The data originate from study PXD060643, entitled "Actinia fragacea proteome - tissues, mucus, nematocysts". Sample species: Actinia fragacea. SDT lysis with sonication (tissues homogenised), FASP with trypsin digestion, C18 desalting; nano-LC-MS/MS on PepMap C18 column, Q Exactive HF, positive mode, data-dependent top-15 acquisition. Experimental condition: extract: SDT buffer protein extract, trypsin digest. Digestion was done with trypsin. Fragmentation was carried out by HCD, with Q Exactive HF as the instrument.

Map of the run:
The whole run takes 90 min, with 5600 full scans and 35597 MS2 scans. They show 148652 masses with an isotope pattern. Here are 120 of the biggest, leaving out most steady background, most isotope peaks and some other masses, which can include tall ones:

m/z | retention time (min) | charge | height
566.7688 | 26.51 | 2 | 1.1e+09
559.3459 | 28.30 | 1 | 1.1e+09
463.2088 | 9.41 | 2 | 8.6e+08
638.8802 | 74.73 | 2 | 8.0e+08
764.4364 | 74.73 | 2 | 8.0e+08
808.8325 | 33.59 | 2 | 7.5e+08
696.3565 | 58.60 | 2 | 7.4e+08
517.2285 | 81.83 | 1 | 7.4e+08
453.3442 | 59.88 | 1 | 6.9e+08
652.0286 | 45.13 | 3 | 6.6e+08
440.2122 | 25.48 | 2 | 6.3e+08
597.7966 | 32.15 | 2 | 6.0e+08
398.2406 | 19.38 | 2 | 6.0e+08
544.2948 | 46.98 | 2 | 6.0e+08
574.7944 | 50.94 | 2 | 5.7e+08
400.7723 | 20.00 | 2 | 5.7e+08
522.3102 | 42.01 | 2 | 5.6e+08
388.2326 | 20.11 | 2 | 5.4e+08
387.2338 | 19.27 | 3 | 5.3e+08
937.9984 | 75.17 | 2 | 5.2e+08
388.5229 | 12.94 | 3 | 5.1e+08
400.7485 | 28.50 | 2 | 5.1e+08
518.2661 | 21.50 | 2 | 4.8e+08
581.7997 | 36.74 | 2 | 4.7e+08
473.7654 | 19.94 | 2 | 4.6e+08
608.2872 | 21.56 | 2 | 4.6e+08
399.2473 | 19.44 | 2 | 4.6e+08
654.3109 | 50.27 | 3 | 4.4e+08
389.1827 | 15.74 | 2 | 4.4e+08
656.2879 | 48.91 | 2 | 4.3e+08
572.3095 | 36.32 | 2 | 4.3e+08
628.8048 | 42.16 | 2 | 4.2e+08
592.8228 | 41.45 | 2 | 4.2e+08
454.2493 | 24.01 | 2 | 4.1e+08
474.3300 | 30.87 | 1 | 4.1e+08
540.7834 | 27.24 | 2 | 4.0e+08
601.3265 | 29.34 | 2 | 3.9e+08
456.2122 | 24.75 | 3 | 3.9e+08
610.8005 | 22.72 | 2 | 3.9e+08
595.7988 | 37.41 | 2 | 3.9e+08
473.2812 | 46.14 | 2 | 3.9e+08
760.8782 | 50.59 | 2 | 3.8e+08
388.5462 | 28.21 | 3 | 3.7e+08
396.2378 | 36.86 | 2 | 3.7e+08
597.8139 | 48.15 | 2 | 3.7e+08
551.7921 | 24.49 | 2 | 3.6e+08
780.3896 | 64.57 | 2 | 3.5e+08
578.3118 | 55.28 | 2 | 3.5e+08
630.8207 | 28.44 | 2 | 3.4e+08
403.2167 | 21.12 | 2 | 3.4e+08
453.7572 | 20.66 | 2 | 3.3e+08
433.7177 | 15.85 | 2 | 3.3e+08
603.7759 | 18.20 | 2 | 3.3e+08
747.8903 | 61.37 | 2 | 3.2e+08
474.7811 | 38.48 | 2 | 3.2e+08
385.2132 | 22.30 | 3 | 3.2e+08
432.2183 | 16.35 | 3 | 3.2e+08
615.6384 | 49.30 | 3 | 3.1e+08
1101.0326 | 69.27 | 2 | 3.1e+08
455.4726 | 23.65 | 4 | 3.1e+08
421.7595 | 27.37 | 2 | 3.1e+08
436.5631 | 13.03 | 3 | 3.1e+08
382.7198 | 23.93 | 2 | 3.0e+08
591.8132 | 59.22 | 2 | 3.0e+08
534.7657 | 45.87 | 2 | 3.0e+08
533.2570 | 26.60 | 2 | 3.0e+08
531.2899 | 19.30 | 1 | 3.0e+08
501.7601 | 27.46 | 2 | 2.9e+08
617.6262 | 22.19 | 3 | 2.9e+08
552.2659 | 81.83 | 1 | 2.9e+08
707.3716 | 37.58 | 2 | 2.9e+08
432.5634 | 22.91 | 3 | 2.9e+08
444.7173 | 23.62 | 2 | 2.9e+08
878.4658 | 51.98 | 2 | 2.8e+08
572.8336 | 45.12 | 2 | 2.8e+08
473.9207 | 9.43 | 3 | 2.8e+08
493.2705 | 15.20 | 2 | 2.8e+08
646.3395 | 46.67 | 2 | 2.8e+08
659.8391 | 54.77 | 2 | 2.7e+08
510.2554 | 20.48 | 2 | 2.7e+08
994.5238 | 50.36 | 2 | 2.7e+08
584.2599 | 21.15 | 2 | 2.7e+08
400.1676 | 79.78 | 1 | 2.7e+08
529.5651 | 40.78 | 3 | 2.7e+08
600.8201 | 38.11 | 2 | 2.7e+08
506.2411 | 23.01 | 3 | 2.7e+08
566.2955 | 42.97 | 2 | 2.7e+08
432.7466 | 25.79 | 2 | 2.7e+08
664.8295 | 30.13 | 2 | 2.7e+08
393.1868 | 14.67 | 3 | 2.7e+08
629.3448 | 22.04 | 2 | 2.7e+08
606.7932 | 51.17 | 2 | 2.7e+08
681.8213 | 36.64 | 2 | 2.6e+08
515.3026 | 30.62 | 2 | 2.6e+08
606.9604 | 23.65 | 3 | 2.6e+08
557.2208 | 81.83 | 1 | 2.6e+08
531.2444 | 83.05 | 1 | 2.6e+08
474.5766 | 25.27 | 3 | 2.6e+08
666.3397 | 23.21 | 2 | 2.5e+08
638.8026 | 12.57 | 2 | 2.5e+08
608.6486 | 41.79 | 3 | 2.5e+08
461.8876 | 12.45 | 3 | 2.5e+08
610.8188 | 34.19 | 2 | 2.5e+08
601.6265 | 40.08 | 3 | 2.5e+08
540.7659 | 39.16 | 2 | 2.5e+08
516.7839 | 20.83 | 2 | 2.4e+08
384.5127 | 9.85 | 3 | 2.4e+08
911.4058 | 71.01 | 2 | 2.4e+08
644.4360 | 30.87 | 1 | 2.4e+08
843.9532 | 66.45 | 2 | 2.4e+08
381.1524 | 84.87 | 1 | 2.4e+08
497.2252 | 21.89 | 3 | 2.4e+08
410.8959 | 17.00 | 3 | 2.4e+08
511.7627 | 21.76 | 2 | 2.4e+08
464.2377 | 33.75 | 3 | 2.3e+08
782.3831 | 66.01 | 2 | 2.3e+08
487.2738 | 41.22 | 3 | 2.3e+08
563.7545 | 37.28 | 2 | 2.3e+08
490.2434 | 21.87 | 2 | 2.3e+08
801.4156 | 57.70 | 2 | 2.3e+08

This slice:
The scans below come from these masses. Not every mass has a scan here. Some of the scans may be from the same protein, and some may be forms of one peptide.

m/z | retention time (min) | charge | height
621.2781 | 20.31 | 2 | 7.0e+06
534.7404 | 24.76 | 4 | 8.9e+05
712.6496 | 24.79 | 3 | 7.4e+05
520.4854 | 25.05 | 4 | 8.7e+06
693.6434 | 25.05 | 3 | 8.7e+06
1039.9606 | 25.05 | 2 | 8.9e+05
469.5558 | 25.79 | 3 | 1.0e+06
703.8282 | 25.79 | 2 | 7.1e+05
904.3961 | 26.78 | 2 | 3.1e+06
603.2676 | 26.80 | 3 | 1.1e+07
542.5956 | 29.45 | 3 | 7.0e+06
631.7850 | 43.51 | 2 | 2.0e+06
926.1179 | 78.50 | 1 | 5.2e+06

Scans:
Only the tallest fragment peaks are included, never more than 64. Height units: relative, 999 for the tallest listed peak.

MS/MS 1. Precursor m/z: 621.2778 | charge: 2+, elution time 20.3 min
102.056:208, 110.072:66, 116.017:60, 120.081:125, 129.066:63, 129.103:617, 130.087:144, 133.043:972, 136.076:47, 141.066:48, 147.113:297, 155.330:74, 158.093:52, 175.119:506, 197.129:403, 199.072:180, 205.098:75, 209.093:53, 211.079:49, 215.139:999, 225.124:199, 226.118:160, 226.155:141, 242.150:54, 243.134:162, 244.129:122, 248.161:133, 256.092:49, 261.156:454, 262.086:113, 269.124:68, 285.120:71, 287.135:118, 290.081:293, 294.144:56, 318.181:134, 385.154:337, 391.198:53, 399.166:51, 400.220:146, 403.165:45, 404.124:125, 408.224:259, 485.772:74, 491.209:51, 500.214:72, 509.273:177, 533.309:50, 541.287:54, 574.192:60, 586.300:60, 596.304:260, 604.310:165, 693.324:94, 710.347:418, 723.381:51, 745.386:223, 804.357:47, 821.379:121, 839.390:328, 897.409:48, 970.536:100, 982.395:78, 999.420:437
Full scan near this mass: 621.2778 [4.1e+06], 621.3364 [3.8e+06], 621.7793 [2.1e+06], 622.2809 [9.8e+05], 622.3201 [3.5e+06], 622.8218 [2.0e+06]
Candidate: ELC(cam)ENSTFNK, probability 99%
From: Integumentary mucin C.1-like (LOC116298803, A0A6P8IC48, Actinia tenebrosa)
Fragment ions: 102.056: a1, 120.081: Imm-F, 129.103: y1-H2O, 130.087: y1-NH3, 133.043: Imm-C(cam), 147.113: y1, 215.139: a2, 225.124: b2-H2O, 243.134: b2, 244.129: y2-NH3, 261.156: y2, 262.086: int(C(cam)E-CO), 290.081: int(C(cam)E), 385.154: b3-H2O, 391.198: y3-NH3, 403.165: b3, 404.124: int(C(cam)EN), 408.224: y3, 491.209: y8-H2O^2+, 500.214: y8^2+, 509.273: y4, 596.304: y5, 693.324: y6-NH3, 710.347: y6, 821.379: y7-H2O, 839.390: y7, 982.395: y8-NH3, 999.420: y8

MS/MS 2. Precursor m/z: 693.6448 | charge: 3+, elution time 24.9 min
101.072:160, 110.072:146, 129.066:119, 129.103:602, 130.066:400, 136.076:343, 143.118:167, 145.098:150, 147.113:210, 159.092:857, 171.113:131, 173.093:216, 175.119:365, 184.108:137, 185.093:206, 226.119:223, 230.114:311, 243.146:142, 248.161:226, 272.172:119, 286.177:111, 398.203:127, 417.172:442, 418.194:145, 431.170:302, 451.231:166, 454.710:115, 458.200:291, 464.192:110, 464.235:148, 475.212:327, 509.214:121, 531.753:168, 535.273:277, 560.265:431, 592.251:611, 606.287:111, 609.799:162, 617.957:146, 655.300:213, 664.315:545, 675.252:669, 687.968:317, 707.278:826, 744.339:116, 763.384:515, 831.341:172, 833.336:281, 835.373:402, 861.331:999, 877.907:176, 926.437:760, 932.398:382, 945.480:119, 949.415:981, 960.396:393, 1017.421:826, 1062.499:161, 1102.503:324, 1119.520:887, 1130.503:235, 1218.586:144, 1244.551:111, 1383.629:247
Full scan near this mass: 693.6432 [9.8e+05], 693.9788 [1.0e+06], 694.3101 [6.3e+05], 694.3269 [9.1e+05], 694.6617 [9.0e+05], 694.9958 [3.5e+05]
Candidate: DRADC(cam)GWVGINKDQC(cam)ER, probability 99%
From: Integumentary mucin C.1-like (LOC116298803, A0A6P8IC48, Actinia tenebrosa)
Fragment ions: 101.072: Imm-Q, 143.118: int(GI-CO), 159.092: Imm-W, 171.113: int(GI), 175.119: y1, 243.146: int(NK), 418.194: y6^2+, 431.170: b7^2+, 458.200: b4, 464.192: y3, 475.212: y7^2+, 509.214: b9^2+, 531.753: y8^2+, 560.265: y9^2+, 592.251: y4, 609.799: y10^2+, 655.300: y16^3+, 675.252: b6, 687.968: parent-NH3^3+, 707.278: y5, 744.339: b13^2+, 833.336: a7, 835.373: y6, 861.331: b7, 932.398: a8, 949.415: y7, 960.396: b8, 1017.421: b9, 1062.499: y8, 1102.503: y9-NH3, 1119.520: y9, 1130.503: b10, 1218.586: y10, 1244.551: b11

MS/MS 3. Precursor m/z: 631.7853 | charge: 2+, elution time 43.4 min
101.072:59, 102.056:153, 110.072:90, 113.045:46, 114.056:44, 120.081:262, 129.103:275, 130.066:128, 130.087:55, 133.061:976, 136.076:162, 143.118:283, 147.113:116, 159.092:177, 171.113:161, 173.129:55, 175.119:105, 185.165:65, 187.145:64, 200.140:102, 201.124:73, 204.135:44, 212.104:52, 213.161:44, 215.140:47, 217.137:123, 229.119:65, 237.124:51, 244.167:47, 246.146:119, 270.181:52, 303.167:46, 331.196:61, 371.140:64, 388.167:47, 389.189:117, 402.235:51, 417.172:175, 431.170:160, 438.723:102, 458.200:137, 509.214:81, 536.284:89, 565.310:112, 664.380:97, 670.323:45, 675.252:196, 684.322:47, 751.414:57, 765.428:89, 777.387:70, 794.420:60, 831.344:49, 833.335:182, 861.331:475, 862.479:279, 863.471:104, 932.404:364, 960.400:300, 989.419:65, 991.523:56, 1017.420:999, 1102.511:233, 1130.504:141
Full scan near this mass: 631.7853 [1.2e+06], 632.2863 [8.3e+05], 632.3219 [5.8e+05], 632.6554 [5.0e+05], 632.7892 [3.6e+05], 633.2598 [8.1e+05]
Compared with scan 2, the neutral mass is about 816.36 Da lighter. Shared peaks include scan 2's b4, b6, b7, b7^2+, b8, b9, b9^2+ and b10. Shifted by that mass: that scan's y7 to 133.061 (y1 here), y8 to 246.146 (y2 here), y9 to 303.167 (y3 here), y10 to 402.235 (y4 here).
Candidate: DRADC(cam)GWVGIN, probability 99%
From: Integumentary mucin C.1-like (LOC116298803, A0A6P8IC48, Actinia tenebrosa)
Fragment ions: 133.061: y1, 143.118: int(GI-CO), 159.092: Imm-W, 171.113: int(GI), 229.119: y2-NH3, 246.146: y2, 270.181: int(VGI), 303.167: y3, 402.235: y4, 431.170: b7^2+, 458.200: b4, 509.214: b9^2+, 675.252: b6, 833.335: a7, 861.331: b7, 932.404: a8, 960.400: b8, 989.419: a9, 1017.420: b9, 1102.511: a10, 1130.504: b10

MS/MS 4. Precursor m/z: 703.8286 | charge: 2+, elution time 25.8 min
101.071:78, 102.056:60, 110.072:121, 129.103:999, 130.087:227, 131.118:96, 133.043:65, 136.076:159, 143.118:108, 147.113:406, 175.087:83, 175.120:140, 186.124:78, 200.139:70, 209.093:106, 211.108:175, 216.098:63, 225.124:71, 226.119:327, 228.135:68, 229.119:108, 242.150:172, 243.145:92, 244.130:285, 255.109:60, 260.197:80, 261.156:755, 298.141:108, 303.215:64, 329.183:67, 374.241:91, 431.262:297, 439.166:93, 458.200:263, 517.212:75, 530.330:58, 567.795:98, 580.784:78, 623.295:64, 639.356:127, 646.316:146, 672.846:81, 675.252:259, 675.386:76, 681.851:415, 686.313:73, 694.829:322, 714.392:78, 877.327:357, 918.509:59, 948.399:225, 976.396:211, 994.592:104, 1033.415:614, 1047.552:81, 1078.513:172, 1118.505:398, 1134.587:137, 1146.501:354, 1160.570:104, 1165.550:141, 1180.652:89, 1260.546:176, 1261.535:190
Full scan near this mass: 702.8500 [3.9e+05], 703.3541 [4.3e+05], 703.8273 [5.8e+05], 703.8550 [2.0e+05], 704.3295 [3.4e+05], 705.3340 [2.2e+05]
Candidate: DRADC(cam)GW(ox)VGINK, probability 90%
From: Integumentary mucin C.1-like (LOC116298803, A0A6P8IC48, Actinia tenebrosa)
Fragment ions: 129.103: y1-H2O, 130.087: y1-NH3, 133.043: Imm-C(cam), 147.113: y1, 200.139: int(IN-CO), 228.135: int(IN), 243.145: y2-H2O, 244.130: y2-NH3, 255.109: b2-NH3, 261.156: y2, 374.241: y3, 431.262: y4, 439.166: b7^2+, 458.200: b4, 517.212: b9^2+, 530.330: y5, 646.316: y11^2+, 675.252: b6, 694.829: parent-H2O^2+, 877.327: b7, 948.399: a8, 976.396: b8, 1033.415: b9, 1118.505: y10-NH3, 1146.501: b10, 1260.546: b11

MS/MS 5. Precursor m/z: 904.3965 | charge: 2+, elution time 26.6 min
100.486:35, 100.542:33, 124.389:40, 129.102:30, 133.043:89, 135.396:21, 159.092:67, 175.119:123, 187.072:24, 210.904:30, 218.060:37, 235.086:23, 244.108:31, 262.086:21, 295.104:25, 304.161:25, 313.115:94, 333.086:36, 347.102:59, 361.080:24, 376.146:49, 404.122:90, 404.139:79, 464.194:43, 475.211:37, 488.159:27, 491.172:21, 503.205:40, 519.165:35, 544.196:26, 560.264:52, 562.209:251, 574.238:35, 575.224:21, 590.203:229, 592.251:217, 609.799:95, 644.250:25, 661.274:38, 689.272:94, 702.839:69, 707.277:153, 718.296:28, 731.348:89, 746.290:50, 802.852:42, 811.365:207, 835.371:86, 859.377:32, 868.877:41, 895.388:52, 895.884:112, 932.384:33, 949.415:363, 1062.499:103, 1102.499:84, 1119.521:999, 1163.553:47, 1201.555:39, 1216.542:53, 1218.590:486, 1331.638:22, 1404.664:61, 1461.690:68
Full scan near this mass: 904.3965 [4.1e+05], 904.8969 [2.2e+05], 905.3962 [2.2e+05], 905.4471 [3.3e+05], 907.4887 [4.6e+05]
Against scan 2, the neutral mass is about 271.13 Da lighter. The peaks in common include scan 2's y6, y7, y7^2+, y8, y9, y9^2+, y10 and y10^2+. Shifted by that mass: that scan's b4 to 187.072 (b2 here), b6 to 404.122 (b4 here), b7 to 590.203 (b5 here), b8 to 689.272 (b6 here), b9 to 746.290 (b7 here).
Candidate: ADC(cam)GWVGINKDQC(cam)ER, probability 99%
From: Integumentary mucin C.1-like (LOC116298803, A0A6P8IC48, Actinia tenebrosa)
Fragment ions: 133.043: Imm-C(cam), 159.092: Imm-W, 175.119: y1, 187.072: b2, 218.060: int(C(cam)G), 244.108: int(GW), 304.161: y2, 333.086: int(DC(cam)G), 347.102: b3, 404.122: b4, 404.139: int(C(cam)GW), 464.194: y3, 475.211: y7^2+, 503.205: int(C(cam)GWV), 519.165: int(DC(cam)GW), 560.264: y9^2+, 562.209: a5, 574.238: y4-H2O, 575.224: y4-NH3, 590.203: b5, 592.251: y4, 609.799: y10^2+, 661.274: a6, 689.272: b6, 702.839: y11^2+, 707.277: y5, 718.296: a7, 731.348: y12^2+, 746.290: b7, 802.852: y13-NH3^2+, 811.365: y13^2+, 835.371: y6, 859.377: b8, 868.877: y14^2+, 895.388: parent-H2O^2+, 895.884: parent-NH3^2+, 932.384: y7-NH3, 949.415: y7, 1062.499: y8, 1102.499: y9-NH3, 1119.521: y9, 1201.555: y10-NH3, 1216.542: b11, 1218.590: y10, 1404.664: y11, 1461.690: y12

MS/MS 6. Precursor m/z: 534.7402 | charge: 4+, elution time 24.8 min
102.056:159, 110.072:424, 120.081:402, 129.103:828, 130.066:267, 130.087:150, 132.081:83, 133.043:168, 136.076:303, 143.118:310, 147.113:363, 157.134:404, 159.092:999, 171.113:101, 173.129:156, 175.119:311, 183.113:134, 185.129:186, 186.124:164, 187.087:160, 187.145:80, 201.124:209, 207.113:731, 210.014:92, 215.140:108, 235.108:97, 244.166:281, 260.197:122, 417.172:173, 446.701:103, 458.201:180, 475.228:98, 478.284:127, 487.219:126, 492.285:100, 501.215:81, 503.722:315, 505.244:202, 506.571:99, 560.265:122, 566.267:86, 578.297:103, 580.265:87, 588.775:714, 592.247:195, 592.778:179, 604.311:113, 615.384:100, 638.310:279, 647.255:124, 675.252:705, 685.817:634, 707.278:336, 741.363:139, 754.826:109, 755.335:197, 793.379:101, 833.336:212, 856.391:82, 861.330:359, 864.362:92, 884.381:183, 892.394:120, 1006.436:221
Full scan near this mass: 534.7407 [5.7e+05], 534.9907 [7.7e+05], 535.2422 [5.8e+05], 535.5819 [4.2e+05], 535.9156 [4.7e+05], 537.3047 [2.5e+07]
Compared with scan 2, the neutral mass is about 57.02 Da heavier. Shared peaks include scan 2's b4, b6, b7, y1, y4 and y5. Shifted by that mass, divided by the ion's charge: scan 2's y6 to 892.394, y6^2+ to 446.701, y7 to 1006.436, y7^2+ to 503.722, y8^2+ to 560.265.
Candidate: DRADC(cam)GWVGINK(cam)DQC(cam)ER, probability 90%
From: Integumentary mucin C.1-like (LOC116298803, A0A6P8IC48, Actinia tenebrosa)
Fragment ions: 102.056: Imm-E, 133.043: Imm-C(cam), 159.092: Imm-W, 175.119: y1, 446.701: y6^2+, 458.201: b4, 503.722: y7^2+, 560.265: y8^2+, 580.265: y9-NH3^2+, 588.775: y9^2+, 592.247: y4, 638.310: y10^2+, 647.255: a6, 675.252: b6, 707.278: y5, 833.336: a7, 861.330: b7, 892.394: y6, 1006.436: y7

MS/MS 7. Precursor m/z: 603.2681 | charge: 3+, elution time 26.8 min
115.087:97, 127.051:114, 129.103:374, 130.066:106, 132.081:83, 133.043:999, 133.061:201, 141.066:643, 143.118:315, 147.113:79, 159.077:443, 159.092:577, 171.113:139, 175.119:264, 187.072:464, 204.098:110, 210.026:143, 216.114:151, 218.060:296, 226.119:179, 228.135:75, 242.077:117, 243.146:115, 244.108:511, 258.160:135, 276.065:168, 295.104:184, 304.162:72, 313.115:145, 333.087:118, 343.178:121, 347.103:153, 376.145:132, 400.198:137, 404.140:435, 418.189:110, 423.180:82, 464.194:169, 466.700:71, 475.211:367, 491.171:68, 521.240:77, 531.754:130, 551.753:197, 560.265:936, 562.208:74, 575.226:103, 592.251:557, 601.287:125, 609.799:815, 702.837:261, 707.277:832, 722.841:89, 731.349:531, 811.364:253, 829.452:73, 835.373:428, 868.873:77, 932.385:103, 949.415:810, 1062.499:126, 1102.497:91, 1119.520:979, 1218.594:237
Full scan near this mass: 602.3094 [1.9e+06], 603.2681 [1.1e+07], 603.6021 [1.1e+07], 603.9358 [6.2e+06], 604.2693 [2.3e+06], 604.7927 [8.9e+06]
Same neutral mass as scan 5, in a different charge state and at about the same time. Recurring here: scan 5's y9, y9^2+, y10, y10^2+, y11^2+, y12^2+, y13^2+ and y14^2+.
Candidate: ADC(cam)GWVGINKDQC(cam)ER, probability 99%
From: Integumentary mucin C.1-like (LOC116298803, A0A6P8IC48, Actinia tenebrosa)
Fragment ions: 133.043: Imm-C(cam), 143.118: int(GI-CO), 159.077: a2, 159.092: Imm-W, 171.113: int(GI), 175.119: y1, 187.072: b2, 216.114: int(GW-CO), 218.060: int(C(cam)G), 228.135: int(IN), 243.146: int(NK), 244.108: int(GW), 276.065: int(DC(cam)), 304.162: y2, 333.087: int(DC(cam)G), 343.178: int(GWV), 347.103: b3, 400.198: int(GWVG), 404.140: int(C(cam)GW), 418.189: y6^2+, 464.194: y3, 466.700: y7-NH3^2+, 475.211: y7^2+, 531.754: y8^2+, 551.753: y9-NH3^2+, 560.265: y9^2+, 575.226: y4-NH3, 592.251: y4, 601.287: y10-NH3^2+, 609.799: y10^2+, 702.837: y11^2+, 707.277: y5, 722.841: y12-NH3^2+, 731.349: y12^2+, 811.364: y13^2+, 835.373: y6, 868.873: y14^2+, 932.385: y7-NH3, 949.415: y7, 1062.499: y8, 1102.497: y9-NH3, 1119.520: y9, 1218.594: y10

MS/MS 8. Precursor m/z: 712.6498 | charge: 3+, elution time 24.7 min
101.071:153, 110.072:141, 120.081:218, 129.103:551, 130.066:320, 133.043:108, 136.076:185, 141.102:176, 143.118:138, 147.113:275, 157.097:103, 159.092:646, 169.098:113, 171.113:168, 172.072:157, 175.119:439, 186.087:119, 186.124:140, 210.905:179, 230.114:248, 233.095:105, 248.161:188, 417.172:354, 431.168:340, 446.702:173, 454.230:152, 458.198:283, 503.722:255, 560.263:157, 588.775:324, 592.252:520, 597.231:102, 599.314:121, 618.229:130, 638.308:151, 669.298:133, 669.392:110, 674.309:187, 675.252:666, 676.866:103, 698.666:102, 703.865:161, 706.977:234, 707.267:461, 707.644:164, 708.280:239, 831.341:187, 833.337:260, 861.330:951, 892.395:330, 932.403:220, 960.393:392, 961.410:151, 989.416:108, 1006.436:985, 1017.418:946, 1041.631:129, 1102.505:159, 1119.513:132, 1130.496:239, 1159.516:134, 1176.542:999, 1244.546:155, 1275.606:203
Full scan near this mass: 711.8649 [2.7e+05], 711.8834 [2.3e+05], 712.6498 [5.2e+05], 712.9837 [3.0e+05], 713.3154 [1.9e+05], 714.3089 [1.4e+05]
Same neutral mass as scan 6, in a different charge state and at about the same time. Recurring here: scan 6's y4, y6, y6^2+, y7, y7^2+, y8^2+, y9^2+ and y10^2+.
Candidate: DRADC(cam)GWVGINK(cam)DQC(cam)ER, probability 75%
From: Integumentary mucin C.1-like (LOC116298803, A0A6P8IC48, Actinia tenebrosa), if the peptide is right
Fragment ions: 101.071: Imm-Q, 129.103: int(VG-CO), 133.043: Imm-C(cam), 143.118: int(GI-CO), 157.097: int(VG), 159.092: Imm-W, 171.113: int(GI), 175.119: y1, 431.168: b7^2+, 446.702: y6^2+, 458.198: b4, 503.722: y7^2+, 560.263: y8^2+, 588.775: y9^2+, 592.252: y4, 618.229: b5, 638.308: y10^2+, 674.309: y16^3+, 675.252: b6, 706.977: parent-NH3^3+, 833.337: a7, 861.330: b7, 892.395: y6, 932.403: a8, 960.393: b8, 989.416: y7-NH3, 1006.436: y7, 1017.418: b9, 1102.505: y8-NH3, 1119.513: y8, 1130.496: b10, 1159.516: y9-NH3, 1176.542: y9, 1244.546: b11, 1275.606: y10

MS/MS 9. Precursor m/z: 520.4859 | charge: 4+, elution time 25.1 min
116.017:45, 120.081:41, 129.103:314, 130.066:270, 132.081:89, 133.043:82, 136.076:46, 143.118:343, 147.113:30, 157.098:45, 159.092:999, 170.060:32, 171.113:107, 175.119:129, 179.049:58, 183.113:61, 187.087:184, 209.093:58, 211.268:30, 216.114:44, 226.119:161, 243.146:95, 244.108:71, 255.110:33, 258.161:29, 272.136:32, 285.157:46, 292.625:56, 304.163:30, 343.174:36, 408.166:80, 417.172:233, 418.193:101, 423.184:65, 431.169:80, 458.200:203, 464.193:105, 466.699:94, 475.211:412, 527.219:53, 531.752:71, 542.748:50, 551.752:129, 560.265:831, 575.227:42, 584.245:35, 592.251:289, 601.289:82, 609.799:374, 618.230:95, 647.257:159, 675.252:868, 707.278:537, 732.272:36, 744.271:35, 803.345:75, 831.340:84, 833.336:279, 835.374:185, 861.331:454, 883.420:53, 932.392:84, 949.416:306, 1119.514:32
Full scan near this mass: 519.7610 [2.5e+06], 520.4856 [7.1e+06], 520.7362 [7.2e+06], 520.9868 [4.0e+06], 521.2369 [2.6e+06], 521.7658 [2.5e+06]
The same neutral mass as scan 2, at another charge and at about the same time. Recurring here: scan 2's y6, y6^2+, y7, y7^2+, y8^2+, y9, y9^2+ and y10^2+.
Candidate: DRADC(cam)GWVGINKDQC(cam)ER, probability 99%
From: Integumentary mucin C.1-like (LOC116298803, A0A6P8IC48, Actinia tenebrosa)
Fragment ions: 129.103: int(VG-CO), 133.043: Imm-C(cam), 143.118: int(GI-CO), 157.098: int(VG), 159.092: Imm-W, 171.113: int(GI), 175.119: y1, 216.114: int(GW-CO), 243.146: int(NK), 244.108: int(GW), 255.110: b2-NH3, 272.136: b2, 285.157: int(GIN), 304.163: y2, 343.174: b3, 418.193: y6^2+, 431.169: b7^2+, 458.200: b4, 464.193: y3, 466.699: y7-NH3^2+, 475.211: y7^2+, 531.752: y8^2+, 551.752: y9-NH3^2+, 560.265: y9^2+, 575.227: y4-NH3, 592.251: y4, 601.289: y10-NH3^2+, 609.799: y10^2+, 618.230: b5, 647.257: a6, 675.252: b6, 707.278: y5, 833.336: a7, 835.374: y6, 861.331: b7, 932.392: y7-NH3, 949.416: y7, 1119.514: y9

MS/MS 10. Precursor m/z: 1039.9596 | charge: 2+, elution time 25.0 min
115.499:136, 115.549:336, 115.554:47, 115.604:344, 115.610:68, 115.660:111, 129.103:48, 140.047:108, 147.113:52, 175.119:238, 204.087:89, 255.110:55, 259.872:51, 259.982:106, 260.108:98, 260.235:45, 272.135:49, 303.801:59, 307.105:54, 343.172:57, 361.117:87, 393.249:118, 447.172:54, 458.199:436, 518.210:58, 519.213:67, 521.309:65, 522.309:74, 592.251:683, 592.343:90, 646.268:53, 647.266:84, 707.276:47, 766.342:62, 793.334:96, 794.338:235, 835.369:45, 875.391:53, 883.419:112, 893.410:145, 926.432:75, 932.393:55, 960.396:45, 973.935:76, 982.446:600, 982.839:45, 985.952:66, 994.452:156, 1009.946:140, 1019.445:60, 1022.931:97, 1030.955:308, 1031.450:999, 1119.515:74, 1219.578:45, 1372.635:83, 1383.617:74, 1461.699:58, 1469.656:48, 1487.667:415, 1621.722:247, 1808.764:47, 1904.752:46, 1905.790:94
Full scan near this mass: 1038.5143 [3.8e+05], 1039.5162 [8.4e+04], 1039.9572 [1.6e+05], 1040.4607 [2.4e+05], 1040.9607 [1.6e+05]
The same neutral mass as scan 2, in a different charge state and at about the same time. The peaks in common include scan 2's b4, b8, y1, y4, y5, y6 and y9.
Candidate: DRADC(cam)GWVGINKDQC(cam)ER, probability 99%
From: Integumentary mucin C.1-like (LOC116298803, A0A6P8IC48, Actinia tenebrosa)
Fragment ions: 175.119: y1, 255.110: b2-NH3, 272.135: b2, 343.172: b3, 458.199: b4, 592.251: y4, 707.276: y5, 835.369: y6, 932.393: y7-NH3, 960.396: b8, 973.935: y16-NH3^2+, 982.446: y16^2+, 1030.955: parent-H2O^2+, 1031.450: parent-NH3^2+, 1119.515: y9, 1372.635: b12, 1461.699: y12, 1469.656: b13-H2O, 1487.667: b13, 1621.722: y13

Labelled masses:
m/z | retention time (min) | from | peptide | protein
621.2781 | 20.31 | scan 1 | ELC(cam)ENSTFNK | Integumentary mucin C.1-like (A0A6P8IC48)
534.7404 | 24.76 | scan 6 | DRADC(cam)GWVGINK(cam)DQC(cam)ER | Integumentary mucin C.1-like (A0A6P8IC48)
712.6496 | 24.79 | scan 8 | DRADC(cam)GWVGINK(cam)DQC(cam)ER (uncertain) | Integumentary mucin C.1-like (A0A6P8IC48), if the peptide is right
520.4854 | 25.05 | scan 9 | DRADC(cam)GWVGINKDQC(cam)ER | Integumentary mucin C.1-like (A0A6P8IC48)
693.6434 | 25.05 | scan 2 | DRADC(cam)GWVGINKDQC(cam)ER | Integumentary mucin C.1-like (A0A6P8IC48)
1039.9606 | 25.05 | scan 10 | DRADC(cam)GWVGINKDQC(cam)ER | Integumentary mucin C.1-like (A0A6P8IC48)
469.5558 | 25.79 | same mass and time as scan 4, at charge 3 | DRADC(cam)GW(ox)VGINK | Integumentary mucin C.1-like (A0A6P8IC48)
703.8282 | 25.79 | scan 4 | DRADC(cam)GW(ox)VGINK | Integumentary mucin C.1-like (A0A6P8IC48)
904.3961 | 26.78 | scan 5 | ADC(cam)GWVGINKDQC(cam)ER | Integumentary mucin C.1-like (A0A6P8IC48)
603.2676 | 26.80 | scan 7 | ADC(cam)GWVGINKDQC(cam)ER | Integumentary mucin C.1-like (A0A6P8IC48)
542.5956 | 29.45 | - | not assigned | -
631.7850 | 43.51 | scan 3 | DRADC(cam)GWVGIN | Integumentary mucin C.1-like (A0A6P8IC48)
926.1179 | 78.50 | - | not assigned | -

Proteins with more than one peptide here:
- Scans 1, 2, 3, 4, 5, 6, 7, 9 and 10: 5 peptides of Integumentary mucin C.1-like (LOC116298803, A0A6P8IC48, Actinia tenebrosa). These scans cover residues 47-56 and 143-159 of its 184 residues. Scan 8 may belong here too.